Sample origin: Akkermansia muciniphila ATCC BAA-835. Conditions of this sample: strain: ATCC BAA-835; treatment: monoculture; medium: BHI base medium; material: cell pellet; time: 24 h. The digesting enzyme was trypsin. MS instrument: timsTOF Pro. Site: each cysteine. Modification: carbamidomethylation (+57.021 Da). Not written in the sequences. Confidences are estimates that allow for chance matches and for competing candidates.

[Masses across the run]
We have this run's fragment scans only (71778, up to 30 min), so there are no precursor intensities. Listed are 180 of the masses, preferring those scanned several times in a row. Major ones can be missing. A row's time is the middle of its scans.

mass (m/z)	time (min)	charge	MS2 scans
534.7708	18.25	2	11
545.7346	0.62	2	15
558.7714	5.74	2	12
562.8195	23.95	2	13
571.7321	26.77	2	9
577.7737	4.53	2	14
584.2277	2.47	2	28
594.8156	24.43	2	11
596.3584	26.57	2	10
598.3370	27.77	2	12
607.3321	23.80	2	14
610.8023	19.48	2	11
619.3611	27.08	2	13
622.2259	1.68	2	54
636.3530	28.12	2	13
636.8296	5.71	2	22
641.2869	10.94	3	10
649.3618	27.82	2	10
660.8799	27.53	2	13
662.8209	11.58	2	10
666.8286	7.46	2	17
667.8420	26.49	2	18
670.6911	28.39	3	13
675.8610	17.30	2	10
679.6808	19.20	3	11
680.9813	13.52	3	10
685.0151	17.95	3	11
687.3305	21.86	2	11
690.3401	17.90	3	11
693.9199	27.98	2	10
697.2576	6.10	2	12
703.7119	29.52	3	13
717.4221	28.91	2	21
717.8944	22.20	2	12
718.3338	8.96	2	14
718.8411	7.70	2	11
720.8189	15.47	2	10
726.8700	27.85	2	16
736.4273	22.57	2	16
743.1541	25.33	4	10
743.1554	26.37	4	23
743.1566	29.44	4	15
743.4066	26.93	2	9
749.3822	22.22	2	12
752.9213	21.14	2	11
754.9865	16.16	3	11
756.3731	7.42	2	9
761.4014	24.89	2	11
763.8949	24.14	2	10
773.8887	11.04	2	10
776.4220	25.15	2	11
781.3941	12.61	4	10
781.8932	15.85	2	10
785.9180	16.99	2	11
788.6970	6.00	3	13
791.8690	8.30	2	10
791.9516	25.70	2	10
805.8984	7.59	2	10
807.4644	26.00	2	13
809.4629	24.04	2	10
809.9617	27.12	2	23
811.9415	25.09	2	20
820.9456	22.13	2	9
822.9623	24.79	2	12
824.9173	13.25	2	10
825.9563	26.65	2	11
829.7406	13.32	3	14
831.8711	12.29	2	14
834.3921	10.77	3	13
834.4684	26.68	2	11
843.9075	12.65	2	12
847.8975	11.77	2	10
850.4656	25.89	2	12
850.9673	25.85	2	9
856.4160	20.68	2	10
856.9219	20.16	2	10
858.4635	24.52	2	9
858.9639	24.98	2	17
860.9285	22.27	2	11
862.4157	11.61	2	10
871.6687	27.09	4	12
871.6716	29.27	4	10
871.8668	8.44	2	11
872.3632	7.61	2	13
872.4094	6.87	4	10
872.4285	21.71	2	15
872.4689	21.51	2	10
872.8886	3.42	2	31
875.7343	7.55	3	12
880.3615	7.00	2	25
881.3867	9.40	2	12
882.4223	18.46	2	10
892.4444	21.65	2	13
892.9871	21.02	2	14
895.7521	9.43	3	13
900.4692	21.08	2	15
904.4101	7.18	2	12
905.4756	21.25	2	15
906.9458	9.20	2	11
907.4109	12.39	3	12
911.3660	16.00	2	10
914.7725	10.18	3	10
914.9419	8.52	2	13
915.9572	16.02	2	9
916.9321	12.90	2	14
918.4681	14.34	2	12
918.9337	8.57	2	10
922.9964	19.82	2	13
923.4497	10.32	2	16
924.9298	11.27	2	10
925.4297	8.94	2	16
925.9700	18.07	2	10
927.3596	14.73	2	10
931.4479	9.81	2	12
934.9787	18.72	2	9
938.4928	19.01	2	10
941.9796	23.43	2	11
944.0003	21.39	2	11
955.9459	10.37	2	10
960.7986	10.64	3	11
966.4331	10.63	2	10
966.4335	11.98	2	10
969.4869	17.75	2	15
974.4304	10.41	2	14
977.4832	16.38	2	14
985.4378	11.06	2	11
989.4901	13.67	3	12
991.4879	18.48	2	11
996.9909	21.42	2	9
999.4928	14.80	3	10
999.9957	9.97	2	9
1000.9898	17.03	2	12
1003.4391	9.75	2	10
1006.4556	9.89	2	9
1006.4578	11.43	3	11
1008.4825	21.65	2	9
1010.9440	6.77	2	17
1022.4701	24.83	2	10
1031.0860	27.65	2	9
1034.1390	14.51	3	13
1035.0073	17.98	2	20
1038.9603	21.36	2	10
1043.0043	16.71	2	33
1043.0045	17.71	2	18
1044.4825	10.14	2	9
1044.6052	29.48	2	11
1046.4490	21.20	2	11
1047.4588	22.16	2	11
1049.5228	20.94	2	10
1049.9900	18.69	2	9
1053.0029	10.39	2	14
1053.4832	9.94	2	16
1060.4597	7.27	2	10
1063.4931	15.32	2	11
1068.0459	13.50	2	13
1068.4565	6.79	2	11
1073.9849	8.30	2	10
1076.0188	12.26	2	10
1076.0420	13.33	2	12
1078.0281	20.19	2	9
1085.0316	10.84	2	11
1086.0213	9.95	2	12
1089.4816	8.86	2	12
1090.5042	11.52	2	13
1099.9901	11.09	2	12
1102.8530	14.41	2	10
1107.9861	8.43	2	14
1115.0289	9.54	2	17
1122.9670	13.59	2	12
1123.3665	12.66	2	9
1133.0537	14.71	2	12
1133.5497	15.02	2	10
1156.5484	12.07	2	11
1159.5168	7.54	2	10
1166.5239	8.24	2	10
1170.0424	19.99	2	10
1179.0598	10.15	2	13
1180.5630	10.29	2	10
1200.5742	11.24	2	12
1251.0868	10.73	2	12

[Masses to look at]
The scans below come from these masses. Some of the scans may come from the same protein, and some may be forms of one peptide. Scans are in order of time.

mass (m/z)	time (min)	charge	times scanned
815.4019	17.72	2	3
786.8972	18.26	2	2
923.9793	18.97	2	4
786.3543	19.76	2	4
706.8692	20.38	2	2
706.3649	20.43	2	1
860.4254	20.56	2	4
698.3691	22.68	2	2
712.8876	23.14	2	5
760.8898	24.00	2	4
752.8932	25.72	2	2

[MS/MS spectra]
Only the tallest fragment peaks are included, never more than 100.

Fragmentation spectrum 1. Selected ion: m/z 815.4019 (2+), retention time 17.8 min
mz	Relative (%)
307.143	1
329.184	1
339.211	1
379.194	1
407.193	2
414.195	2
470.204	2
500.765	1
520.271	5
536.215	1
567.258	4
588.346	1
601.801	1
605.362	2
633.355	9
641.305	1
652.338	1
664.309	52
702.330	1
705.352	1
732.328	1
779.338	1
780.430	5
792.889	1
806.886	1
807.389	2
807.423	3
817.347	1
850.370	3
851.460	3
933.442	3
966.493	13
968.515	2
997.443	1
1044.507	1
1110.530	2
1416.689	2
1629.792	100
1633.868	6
Fragment assignments: 307.14 = y2 +CK; 470.20 = y3 +Y; 567.26 = y4 +P; 664.31 = y5 +P; 779.34 = y6 +D; 850.37 = y7 +A; 997.44 = y8 +F; 1110.53 = y9 +I; 407.19 = b3 +KYD; 520.27 = b4 +I; 633.36 = b5 +I; 780.43 = b6 +F; 851.46 = b7 +A; 966.49 = b8 +D; 379.19 = a3; 605.36 = a5; 806.89 = precursor-NH3²⁺; 1629.79 = precursor; 807.39 = precursor-NH3²⁺ 13C
Suggested sequence: KYDIIFADPPYCK
Certainty: firm, 99%
Protein: Methyltransferase (Amuc_0475, B2UNU3)

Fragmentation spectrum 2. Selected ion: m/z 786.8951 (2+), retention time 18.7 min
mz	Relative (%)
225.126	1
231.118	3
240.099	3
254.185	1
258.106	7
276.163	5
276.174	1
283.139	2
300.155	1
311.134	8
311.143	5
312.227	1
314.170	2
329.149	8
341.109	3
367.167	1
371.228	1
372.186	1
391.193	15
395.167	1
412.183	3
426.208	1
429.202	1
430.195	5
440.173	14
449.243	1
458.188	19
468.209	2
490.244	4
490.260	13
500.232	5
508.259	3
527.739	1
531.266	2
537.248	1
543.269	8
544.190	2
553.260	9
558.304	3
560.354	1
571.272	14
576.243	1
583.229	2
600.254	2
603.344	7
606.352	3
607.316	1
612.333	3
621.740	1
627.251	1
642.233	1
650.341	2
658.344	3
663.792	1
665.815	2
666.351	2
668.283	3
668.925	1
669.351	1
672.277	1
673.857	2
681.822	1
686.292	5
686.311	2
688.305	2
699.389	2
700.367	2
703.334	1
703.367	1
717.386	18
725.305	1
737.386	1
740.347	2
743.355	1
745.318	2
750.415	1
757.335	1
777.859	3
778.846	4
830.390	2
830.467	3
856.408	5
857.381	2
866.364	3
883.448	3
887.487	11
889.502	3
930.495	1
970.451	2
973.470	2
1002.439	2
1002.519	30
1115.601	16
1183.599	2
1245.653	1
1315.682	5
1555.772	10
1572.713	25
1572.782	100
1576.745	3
Fragment assignments: 276.16 = y2 +TR; 391.19 = y3 +D; 490.26 = y4 +V; 603.34 = y5 +L; 717.39 = y6 +N; 830.47 = y7 +L; 887.49 = y8 +G; 1002.52 = y9 +D; 1115.60 = y10 +I; 558.30 = y10²⁺; 1315.68 = y12 +AE; 658.34 = y12²⁺; 258.11 = b3 +EGA; 329.15 = b4 +A; 458.19 = b5 +E; 571.27 = b6 +I; 686.29 = b7 +D; 856.41 = b9 +GL; 970.45 = b10 +N; 699.39 = y6-H2O; 700.37 = y6-NH3; 240.10 = b3-H2O; 311.13 = b4-H2O; 440.17 = b5-H2O; 553.26 = b6-H2O; 668.28 = b7-H2O; 725.31 = b8-H2O; 1572.78 = precursor; 314.17 = int AEI
Suggested sequence: EGAAEIDGLNLVDTR
Certainty: firm, 99%
Protein: Methyltransferase (Amuc_0475, B2UNU3)

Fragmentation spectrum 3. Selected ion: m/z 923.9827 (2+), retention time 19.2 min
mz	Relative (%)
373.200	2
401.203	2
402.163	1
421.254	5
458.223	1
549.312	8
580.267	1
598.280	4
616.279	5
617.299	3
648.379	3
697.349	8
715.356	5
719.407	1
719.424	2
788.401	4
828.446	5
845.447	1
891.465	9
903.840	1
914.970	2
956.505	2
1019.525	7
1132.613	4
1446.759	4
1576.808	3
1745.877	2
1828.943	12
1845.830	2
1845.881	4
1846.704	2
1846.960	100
Fragment assignments: 421.25 = y3 +FVR; 549.31 = y4 +Q; 648.38 = y5 +V; 719.42 = y6 +A; 891.47 = y8 +GD; 1019.53 = y9 +Q; 1132.61 = y10 +I; 1446.76 = y14; 788.40 = y15²⁺ +E; 401.20 = b4; 458.22 = b5 +G; 715.36 = b8 +GTV; 828.45 = b9 +I; 956.51 = b10 +Q; 598.28 = b7-H2O; 697.35 = b8-H2O; 914.97 = precursor-H2O²⁺; 1846.96 = precursor
Suggested sequence: TGLEGGTVIQGDAVQFVR
Certainty: firm, 99%
Protein: Methyltransferase (Amuc_0475, B2UNU3)

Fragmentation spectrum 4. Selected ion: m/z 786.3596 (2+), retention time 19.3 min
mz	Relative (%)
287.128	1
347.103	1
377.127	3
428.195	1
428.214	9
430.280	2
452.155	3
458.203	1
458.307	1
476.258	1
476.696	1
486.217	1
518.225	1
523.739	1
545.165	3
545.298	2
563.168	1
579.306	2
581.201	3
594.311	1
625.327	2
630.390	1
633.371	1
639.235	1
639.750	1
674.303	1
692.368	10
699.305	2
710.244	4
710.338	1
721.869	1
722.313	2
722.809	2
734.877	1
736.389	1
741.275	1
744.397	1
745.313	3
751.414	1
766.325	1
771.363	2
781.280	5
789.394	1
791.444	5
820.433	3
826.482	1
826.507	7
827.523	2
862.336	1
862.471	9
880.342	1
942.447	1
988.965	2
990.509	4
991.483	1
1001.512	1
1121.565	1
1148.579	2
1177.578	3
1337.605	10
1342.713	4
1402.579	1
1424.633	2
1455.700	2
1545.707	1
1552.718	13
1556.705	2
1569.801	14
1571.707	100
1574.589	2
Fragment assignments: 430.28 = y4; 545.30 = y5 +D; 692.37 = y6 +F; 791.44 = y7 +V; 862.47 = y8 +A; 1177.58 = y11 +GEE; 1337.61 = y12 +C; 1424.63 = y13 +S; 452.16 = b4; 581.20 = b5 +E; 710.24 = b6 +E; 781.28 = b7 +A; 880.34 = b8 +V; 377.13 = b3-H2O; 862.34 = b8-H2O; 1571.71 = precursor
Suggested sequence: FSCGEEAVFDAALR
Certainty: firm, 99%
Protein: Helicase ATP-dependent domain protein (Amuc_1633, B2UM09)

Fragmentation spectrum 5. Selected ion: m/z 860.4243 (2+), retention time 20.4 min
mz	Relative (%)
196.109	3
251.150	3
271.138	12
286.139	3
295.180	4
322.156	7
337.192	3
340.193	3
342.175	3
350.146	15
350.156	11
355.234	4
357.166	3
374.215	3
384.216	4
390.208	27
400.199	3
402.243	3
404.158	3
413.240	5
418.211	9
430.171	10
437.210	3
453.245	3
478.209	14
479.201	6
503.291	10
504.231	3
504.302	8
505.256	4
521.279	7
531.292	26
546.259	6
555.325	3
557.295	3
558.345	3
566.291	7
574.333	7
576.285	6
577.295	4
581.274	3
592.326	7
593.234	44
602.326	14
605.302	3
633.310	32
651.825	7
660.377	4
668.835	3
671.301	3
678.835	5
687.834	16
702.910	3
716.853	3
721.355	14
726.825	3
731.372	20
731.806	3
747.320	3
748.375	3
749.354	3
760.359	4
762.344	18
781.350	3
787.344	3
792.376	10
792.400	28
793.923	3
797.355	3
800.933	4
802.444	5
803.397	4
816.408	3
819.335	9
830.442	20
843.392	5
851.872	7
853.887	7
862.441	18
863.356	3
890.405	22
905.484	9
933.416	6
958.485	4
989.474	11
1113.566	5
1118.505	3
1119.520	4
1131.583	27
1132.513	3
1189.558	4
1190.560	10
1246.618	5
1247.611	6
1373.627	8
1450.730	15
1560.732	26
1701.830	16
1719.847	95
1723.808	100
Fragment assignments: 390.21 = y4; 576.29 = y5 +W; 633.31 = y6 +G; 762.34 = y7 +E; 890.41 = y8 +Q; 989.47 = y9 +V; 1118.51 = y10 +E; 1189.56 = y11 +A; 651.83 = y12²⁺ +I; 803.40 = y15²⁺ +GVF; 271.14 = b4; 418.21 = b5 +F; 531.29 = b6 +I; 602.33 = b7 +A; 731.37 = b8 +E; 830.44 = b9 +V; 958.49 = b10 +Q; 716.85 = y13-NH3²⁺; 400.20 = b5-H2O; 503.29 = a6; 574.33 = a7; 802.44 = a9; 413.24 = int IAEV; 430.17 = int EGWG
Suggested sequence: GGGVFIAEVQEGWGTGR
Certainty: firm, 99%
Protein: Methyltransferase (Amuc_0475, B2UNU3)

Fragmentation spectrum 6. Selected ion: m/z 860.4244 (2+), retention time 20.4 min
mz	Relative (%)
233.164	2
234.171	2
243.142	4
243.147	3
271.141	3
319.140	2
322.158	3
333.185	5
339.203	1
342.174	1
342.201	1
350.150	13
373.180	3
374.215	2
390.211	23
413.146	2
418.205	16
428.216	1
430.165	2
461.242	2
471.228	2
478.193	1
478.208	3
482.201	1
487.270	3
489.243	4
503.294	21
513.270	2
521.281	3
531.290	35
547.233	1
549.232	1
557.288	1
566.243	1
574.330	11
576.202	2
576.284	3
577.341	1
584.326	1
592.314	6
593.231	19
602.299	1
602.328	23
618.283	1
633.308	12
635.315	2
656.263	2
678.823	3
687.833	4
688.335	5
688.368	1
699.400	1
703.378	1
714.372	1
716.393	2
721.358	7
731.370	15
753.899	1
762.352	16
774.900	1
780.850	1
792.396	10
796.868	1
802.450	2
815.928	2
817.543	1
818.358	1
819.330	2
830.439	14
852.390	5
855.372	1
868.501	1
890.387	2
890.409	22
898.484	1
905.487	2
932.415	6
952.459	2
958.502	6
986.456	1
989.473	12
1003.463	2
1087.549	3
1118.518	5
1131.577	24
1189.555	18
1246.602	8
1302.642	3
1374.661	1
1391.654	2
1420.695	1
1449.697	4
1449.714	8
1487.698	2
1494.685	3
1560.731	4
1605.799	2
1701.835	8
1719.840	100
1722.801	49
Same precursor as scan 5 and at about the same time. Recurring here: scan 5's y4, y5, y6, y7, y8, y9, y10 and y11.
Fragment assignments: 333.19 = y3 +TGR; 390.21 = y4 +G; 576.28 = y5 +W; 633.31 = y6 +G; 762.35 = y7 +E; 890.41 = y8 +Q; 989.47 = y9 +V; 1118.52 = y10 +E; 1189.56 = y11 +A; 1302.64 = y12 +I; 1449.71 = y13 +F; 774.90 = y14²⁺ +V; 1605.80 = y15 +G; 271.14 = b4; 418.21 = b5 +F; 531.29 = b6 +I; 602.33 = b7 +A; 731.37 = b8 +E; 830.44 = b9 +V; 958.50 = b10 +Q; 1087.55 = b11 +E; 373.18 = y4-NH3; 584.33 = b7-H2O; 503.29 = a6; 574.33 = a7; 703.38 = a8; 802.45 = a9; 1719.84 = precursor; 428.22 = int AEVQ; 461.24 = int FIAE
Suggested sequence: GGGVFIAEVQEGWGTGR
Certainty: firm, 99%
Protein: Methyltransferase (Amuc_0475, B2UNU3)

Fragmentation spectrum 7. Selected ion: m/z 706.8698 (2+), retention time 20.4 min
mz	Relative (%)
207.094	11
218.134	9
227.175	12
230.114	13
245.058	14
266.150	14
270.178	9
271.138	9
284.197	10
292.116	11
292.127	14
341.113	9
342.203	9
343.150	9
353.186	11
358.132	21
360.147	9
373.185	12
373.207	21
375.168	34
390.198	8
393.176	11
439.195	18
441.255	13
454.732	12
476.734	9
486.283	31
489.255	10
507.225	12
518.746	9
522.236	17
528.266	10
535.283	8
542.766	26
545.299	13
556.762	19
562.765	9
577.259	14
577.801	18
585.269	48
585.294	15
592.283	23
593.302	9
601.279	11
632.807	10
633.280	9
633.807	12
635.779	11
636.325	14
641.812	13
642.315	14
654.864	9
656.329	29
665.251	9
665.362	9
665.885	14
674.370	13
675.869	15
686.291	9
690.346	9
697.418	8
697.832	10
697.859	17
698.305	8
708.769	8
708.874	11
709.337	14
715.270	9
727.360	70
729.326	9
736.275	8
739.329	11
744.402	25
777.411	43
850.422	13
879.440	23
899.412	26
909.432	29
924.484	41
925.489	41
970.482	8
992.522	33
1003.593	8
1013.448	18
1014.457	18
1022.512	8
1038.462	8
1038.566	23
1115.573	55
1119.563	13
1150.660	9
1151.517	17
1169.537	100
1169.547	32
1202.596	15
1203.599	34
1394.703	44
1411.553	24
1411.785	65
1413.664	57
Fragment assignments: 373.21 = y3 +PEK; 486.28 = y4 +L; 777.41 = y6 +YQ; 924.48 = y7 +F; 1150.66 = y9 +LL; 375.17 = b3 +NM(+15.99)L; 245.06 = b2-NH3; 909.43 = b7-NH3; 1022.51 = b8-NH3; 1119.56 = b9-NH3; 674.37 = precursor-CH4SO²⁺; 697.86 = precursor-NH3²⁺; 925.49 = y7 13C
Suggested sequence: NM(+15.99)LLFYQLPEK as its M+1 isotope
Certainty: fair, 75%
Protein: Methyltransferase (Amuc_0475, B2UNU3), if the peptide is right

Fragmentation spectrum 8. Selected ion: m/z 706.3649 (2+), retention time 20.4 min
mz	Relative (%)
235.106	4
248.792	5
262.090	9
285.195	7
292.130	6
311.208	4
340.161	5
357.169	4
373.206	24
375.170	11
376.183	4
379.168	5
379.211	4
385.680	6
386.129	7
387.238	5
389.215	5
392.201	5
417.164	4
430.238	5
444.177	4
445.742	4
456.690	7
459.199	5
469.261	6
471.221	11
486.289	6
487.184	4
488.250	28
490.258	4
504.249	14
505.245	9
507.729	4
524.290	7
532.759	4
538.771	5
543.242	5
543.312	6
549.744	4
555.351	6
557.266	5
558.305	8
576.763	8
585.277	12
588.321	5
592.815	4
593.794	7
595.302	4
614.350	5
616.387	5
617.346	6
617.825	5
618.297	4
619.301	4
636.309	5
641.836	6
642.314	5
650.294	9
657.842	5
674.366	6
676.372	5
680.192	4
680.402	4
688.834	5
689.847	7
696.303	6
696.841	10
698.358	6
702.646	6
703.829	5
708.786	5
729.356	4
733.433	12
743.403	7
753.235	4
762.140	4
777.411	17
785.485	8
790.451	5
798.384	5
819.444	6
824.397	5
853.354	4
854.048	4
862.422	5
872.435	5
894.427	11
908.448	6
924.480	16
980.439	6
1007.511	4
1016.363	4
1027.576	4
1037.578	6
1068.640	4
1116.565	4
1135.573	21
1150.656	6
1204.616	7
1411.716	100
Fragment assignments: 373.21 = y3 +PEK; 486.29 = y4 +L; 614.35 = y5 +Q; 777.41 = y6 +Y; 389.22 = y6²⁺; 924.48 = y7 +F; 1037.58 = y8 +L; 1150.66 = y9 +L; 262.09 = b2 +NM(+15.99); 375.17 = b3 +L; 488.25 = b4 +L; 798.38 = b6 +FY; 469.26 = y4-NH3; 471.22 = b4-NH3; 618.30 = b5-NH3; 908.45 = b7-H2O; 674.37 = precursor-CH4SO²⁺
Suggested sequence: NM(+15.99)LLFYQLPEK
Certainty: firm, 99%
Protein: Methyltransferase (Amuc_0475, B2UNU3)

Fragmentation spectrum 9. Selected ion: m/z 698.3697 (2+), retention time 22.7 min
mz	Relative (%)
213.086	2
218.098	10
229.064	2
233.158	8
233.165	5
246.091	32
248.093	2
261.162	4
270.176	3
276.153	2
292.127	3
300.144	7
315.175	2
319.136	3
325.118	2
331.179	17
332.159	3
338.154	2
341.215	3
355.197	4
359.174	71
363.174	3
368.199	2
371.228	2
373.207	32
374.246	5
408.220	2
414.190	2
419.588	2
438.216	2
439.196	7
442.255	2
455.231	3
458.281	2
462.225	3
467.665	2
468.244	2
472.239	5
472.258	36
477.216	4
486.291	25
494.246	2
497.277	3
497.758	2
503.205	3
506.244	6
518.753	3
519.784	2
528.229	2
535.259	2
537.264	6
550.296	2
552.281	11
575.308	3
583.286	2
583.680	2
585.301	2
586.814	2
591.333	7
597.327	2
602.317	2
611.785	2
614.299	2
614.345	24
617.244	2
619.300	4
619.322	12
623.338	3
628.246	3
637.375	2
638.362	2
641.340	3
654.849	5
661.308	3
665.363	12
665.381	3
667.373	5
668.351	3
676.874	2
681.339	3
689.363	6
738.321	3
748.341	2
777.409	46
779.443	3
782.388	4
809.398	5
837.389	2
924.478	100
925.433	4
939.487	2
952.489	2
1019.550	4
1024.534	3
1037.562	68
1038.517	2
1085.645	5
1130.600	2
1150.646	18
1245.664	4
Against scan 8, the neutral mass is about 15.99 Da lighter. The peaks in common include that scan's y3, y4, y5, y6, y7, y8 and y9. Moved by the same mass: scan 8's b2 to 246.09, b3 to 359.17, b4 to 472.26, b6 to 782.39.
Fragment assignments: 276.15 = y2 +EK; 373.21 = y3 +P; 486.29 = y4 +L; 614.35 = y5 +Q; 777.41 = y6 +Y; 924.48 = y7 +F; 1037.56 = y8 +L; 1150.65 = y9 +L; 641.34 = y10²⁺ +M; 246.09 = b2 +NM; 359.17 = b3 +L; 472.26 = b4 +L; 619.32 = b5 +F; 782.39 = b6 +Y; 355.20 = y3-H2O; 597.33 = y5-NH3; 1019.55 = y8-H2O; 229.06 = b2-NH3; 455.23 = b4-NH3; 218.10 = a2; 331.18 = a3; 591.33 = a5; 689.36 = precursor-H2O²⁺; 292.13 = int YQ; 439.20 = int FYQ; 468.24 = int QLPE; 552.28 = int LFYQ
Suggested sequence: NMLLFYQLPEK
Certainty: firm, 99%
Protein: Methyltransferase (Amuc_0475, B2UNU3)

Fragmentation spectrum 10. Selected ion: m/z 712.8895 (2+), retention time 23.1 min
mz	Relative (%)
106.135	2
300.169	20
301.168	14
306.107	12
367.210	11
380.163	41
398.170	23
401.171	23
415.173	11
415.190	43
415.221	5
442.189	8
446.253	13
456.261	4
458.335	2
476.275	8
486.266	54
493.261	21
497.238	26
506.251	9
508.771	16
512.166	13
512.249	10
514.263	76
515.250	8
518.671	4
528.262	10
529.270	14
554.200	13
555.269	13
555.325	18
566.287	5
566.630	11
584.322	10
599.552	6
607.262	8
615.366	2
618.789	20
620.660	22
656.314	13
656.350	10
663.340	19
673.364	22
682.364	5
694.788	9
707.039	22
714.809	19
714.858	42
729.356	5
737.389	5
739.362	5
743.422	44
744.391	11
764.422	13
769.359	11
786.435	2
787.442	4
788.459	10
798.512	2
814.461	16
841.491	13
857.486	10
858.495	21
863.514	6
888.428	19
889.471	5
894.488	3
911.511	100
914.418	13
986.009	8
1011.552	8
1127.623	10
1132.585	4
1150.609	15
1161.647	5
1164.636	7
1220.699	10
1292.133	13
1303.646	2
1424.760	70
Fragment assignments: 743.42 = y6; 814.46 = y7 +A; 911.51 = y8 +P; 456.26 = y8²⁺; 300.17 = b2 +WL; 415.19 = b3 +D; 514.26 = b4 +V; 682.36 = b6 +PA; 894.49 = y8-NH3; 1220.70 = y11-H2O; 1424.76 = precursor
Suggested sequence: WLDVPAPLVMQR
Certainty: good, 90%
Protein: Helicase ATP-dependent domain protein (Amuc_1633, B2UM09)

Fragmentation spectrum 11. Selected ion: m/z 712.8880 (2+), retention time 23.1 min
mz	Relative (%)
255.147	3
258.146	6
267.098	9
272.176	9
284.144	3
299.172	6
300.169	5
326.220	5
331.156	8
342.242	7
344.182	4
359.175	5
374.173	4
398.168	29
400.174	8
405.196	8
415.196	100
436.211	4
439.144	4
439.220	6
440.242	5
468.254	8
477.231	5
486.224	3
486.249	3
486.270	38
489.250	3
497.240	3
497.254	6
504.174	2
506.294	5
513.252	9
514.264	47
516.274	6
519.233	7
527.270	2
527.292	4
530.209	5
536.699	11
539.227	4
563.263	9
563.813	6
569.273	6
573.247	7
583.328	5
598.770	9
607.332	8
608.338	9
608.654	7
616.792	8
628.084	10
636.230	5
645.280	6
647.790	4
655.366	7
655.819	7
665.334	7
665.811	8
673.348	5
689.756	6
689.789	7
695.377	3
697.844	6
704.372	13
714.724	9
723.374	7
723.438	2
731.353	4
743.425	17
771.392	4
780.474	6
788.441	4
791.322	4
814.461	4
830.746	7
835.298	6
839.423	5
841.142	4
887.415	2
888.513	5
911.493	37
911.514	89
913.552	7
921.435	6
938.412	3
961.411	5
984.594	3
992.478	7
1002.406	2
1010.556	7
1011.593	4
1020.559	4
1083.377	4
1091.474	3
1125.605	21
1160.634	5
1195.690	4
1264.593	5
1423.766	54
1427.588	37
The same precursor as scan 10 and at about the same time. Recurring here: that scan's b2, b3, b4, y6, y7 and y8.
Fragment assignments: 743.43 = y6; 814.46 = y7 +A; 911.51 = y8 +P; 1125.61 = y10 +DV; 300.17 = b2 +WL; 415.20 = b3 +D; 514.26 = b4 +V; 272.18 = a2; 486.27 = a4; 704.37 = precursor-NH3²⁺; 359.18 = int VMQ
Suggested sequence: WLDVPAPLVMQR
Certainty: good, 90%
Protein: Helicase ATP-dependent domain protein (Amuc_1633, B2UM09)

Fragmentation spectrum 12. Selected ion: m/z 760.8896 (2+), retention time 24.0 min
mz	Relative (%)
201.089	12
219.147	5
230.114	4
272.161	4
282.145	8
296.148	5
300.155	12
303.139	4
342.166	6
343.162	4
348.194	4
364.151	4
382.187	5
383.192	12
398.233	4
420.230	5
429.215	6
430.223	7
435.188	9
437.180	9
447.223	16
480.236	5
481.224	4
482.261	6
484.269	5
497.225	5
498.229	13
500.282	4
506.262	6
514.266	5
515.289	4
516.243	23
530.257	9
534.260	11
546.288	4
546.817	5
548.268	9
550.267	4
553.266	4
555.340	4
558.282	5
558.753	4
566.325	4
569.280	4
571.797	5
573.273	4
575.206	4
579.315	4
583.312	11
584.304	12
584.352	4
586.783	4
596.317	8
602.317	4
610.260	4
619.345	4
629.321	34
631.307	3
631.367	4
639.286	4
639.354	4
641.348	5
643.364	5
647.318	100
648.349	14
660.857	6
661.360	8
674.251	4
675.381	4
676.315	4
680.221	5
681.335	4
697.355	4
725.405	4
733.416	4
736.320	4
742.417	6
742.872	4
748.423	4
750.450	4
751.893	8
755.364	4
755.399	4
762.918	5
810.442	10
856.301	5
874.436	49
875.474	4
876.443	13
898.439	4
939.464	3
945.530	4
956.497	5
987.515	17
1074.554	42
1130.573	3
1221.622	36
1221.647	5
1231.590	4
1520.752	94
Fragment assignments: 437.18 = y3 +M(+15.99)DR; 550.27 = y4 +L; 647.32 = y5 +P; 874.44 = y7 +LN; 987.52 = y8 +I; 1074.55 = y9 +S; 1221.62 = y10 +F; 660.86 = y11²⁺ +V; 201.09 = b2 +EA; 300.16 = b3 +V; 447.22 = b4 +F; 534.26 = b5 +S; 810.44 = y7-CH4SO; 602.32 = y10-H2O²⁺; 282.15 = b3-H2O; 429.22 = b4-H2O; 516.24 = b5-H2O; 629.32 = b6-H2O; 742.42 = b7-H2O; 272.16 = a3; 506.26 = a5; 751.89 = precursor-H2O²⁺; 348.19 = int FSI; 661.36 = y11²⁺ 13C
Suggested sequence: EAVFSILNPLM(+15.99)DR
Certainty: firm, 99%
Protein: Methyltransferase (Amuc_0475, B2UNU3)

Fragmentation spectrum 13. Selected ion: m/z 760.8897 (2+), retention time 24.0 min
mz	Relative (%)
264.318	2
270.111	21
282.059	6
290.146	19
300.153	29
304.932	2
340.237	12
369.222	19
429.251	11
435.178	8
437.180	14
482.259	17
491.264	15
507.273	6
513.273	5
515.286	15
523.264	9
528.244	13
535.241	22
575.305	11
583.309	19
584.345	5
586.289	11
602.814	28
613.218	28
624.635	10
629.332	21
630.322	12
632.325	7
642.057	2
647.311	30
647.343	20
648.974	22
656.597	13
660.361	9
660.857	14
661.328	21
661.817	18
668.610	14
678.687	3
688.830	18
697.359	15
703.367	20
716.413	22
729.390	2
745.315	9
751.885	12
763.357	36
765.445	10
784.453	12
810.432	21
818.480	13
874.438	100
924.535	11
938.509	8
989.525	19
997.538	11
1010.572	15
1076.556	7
Same precursor as scan 12 and at about the same time. The peaks in common include that scan's b3, y3, y5, y7 and y11²⁺.
Fragment assignments: 290.15 = y2 +DR; 437.18 = y3 +M(+15.99); 647.31 = y5 +PL; 874.44 = y7 +LN; 660.86 = y11²⁺; 300.15 = b3 +EAV; 647.34 = b6 +FSI; 697.36 = y6-CH4SO; 602.81 = y10-NH3²⁺; 629.33 = b6-H2O; 751.89 = precursor-H2O²⁺
Suggested sequence: EAVFSILNPLM(+15.99)DR
Certainty: firm, 99%
Protein: Methyltransferase (Amuc_0475, B2UNU3)

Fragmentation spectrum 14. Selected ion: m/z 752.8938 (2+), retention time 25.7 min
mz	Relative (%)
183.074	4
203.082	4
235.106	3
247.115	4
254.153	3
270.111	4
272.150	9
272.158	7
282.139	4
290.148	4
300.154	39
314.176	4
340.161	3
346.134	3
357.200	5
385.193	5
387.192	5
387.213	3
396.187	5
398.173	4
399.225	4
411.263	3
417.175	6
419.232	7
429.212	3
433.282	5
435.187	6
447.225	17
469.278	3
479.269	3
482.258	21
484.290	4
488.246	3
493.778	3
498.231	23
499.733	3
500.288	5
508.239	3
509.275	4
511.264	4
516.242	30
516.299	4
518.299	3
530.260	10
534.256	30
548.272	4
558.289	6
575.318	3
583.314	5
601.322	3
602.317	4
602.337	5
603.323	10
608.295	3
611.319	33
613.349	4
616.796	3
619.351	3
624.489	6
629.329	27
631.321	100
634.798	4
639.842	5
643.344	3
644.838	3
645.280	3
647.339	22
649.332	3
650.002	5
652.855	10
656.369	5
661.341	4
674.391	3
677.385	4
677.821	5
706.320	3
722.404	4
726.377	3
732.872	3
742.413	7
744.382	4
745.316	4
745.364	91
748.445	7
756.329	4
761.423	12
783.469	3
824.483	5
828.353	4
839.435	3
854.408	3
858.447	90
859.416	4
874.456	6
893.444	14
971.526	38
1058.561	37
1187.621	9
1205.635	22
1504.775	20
Against scan 12, this peptide measures about 15.99 Da lighter. Shared peaks include that scan's b3, b4 and b5. Moved by the same mass, divided by the ion's charge: that scan's y5 to 631.32, y7 to 858.45, y9 to 1058.56, y10 to 1205.64, y11²⁺ to 652.86.
Fragment assignments: 290.15 = y2 +DR; 631.32 = y5 +PLM; 745.36 = y6 +N; 858.45 = y7 +L; 1058.56 = y9 +SI; 1205.64 = y10 +F; 603.32 = y10²⁺; 652.86 = y11²⁺ +V; 300.15 = b3 +EAV; 447.23 = b4 +F; 534.26 = b5 +S; 647.34 = b6 +I; 874.46 = b8 +LN; 971.53 = b9 +P; 1187.62 = y10-H2O; 183.07 = b2-H2O; 282.14 = b3-H2O; 429.21 = b4-H2O; 516.24 = b5-H2O; 629.33 = b6-H2O; 742.41 = b7-H2O; 272.16 = a3; 419.23 = a4; 744.38 = precursor-NH3²⁺; 1504.78 = precursor; 235.11 = int FS
Suggested sequence: EAVFSILNPLMDR
Certainty: firm, 99%
Protein: Methyltransferase (Amuc_0475, B2UNU3)

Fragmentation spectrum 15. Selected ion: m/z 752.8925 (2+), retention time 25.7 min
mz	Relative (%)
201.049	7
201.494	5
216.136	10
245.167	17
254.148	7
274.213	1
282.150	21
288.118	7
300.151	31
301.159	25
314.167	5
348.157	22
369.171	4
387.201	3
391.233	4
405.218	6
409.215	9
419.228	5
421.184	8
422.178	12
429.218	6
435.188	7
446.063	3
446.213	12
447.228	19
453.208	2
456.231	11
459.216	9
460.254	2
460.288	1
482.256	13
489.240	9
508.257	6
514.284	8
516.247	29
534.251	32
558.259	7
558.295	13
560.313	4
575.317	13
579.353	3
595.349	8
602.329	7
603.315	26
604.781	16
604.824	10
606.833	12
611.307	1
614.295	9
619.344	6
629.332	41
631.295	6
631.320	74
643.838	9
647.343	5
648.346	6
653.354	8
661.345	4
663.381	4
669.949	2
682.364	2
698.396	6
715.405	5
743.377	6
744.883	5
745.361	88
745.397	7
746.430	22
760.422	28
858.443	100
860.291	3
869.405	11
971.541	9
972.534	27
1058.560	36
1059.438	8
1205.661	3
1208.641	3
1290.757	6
Same precursor as scan 14 and at about the same time. The peaks in common include that scan's b4, b5, b6, y5, y6, y7, y9 and y10²⁺.
Fragment assignments: 421.18 = y3 +MDR; 631.32 = y5 +PL; 745.36 = y6 +N; 858.44 = y7 +L; 971.54 = y8 +I; 1058.56 = y9 +S; 603.32 = y10²⁺ +F; 300.15 = b3 +EAV; 447.23 = b4 +F; 534.25 = b5 +S; 647.34 = b6 +I; 760.42 = b7 +L; 614.30 = y5-NH3; 643.84 = y11-H2O²⁺; 282.15 = b3-H2O; 429.22 = b4-H2O; 516.25 = b5-H2O; 629.33 = b6-H2O; 419.23 = a4; 619.34 = a6
Suggested sequence: EAVFSILNPLMDR
Certainty: firm, 99%
Protein: Methyltransferase (Amuc_0475, B2UNU3)

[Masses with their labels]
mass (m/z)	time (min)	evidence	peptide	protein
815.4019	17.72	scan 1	KYDIIFADPPYCK	Methyltransferase (B2UNU3)
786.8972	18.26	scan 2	EGAAEIDGLNLVDTR	Methyltransferase (B2UNU3)
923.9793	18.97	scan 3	TGLEGGTVIQGDAVQFVR	Methyltransferase (B2UNU3)
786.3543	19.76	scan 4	FSCGEEAVFDAALR	Helicase ATP-dependent domain protein (B2UM09)
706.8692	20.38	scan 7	NM(+15.99)LLFYQLPEK as its M+1 isotope (uncertain)	Methyltransferase (B2UNU3), if the peptide is right
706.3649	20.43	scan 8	NM(+15.99)LLFYQLPEK	Methyltransferase (B2UNU3)
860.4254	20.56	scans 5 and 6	GGGVFIAEVQEGWGTGR	Methyltransferase (B2UNU3)
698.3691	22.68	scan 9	NMLLFYQLPEK	Methyltransferase (B2UNU3)
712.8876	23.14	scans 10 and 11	WLDVPAPLVMQR	Helicase ATP-dependent domain protein (B2UM09)
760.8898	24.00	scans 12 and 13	EAVFSILNPLM(+15.99)DR	Methyltransferase (B2UNU3)
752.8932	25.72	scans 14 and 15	EAVFSILNPLMDR	Methyltransferase (B2UNU3)

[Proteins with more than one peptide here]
- Scans 1, 2, 3, 5, 6, 8, 9, 12, 13, 14 and 15: 6 peptides of Methyltransferase (Amuc_0475, B2UNU3). These scans cover residues 29-41, 86-103, 111-123, 145-176 and 181-191 of its 191 residues. Scan 7 may belong here too.
- Scans 4, 10 and 11: 2 peptides of Helicase ATP-dependent domain protein (Amuc_1633, B2UM09). These scans cover residues 391-402 and 627-640 of its 861 residues.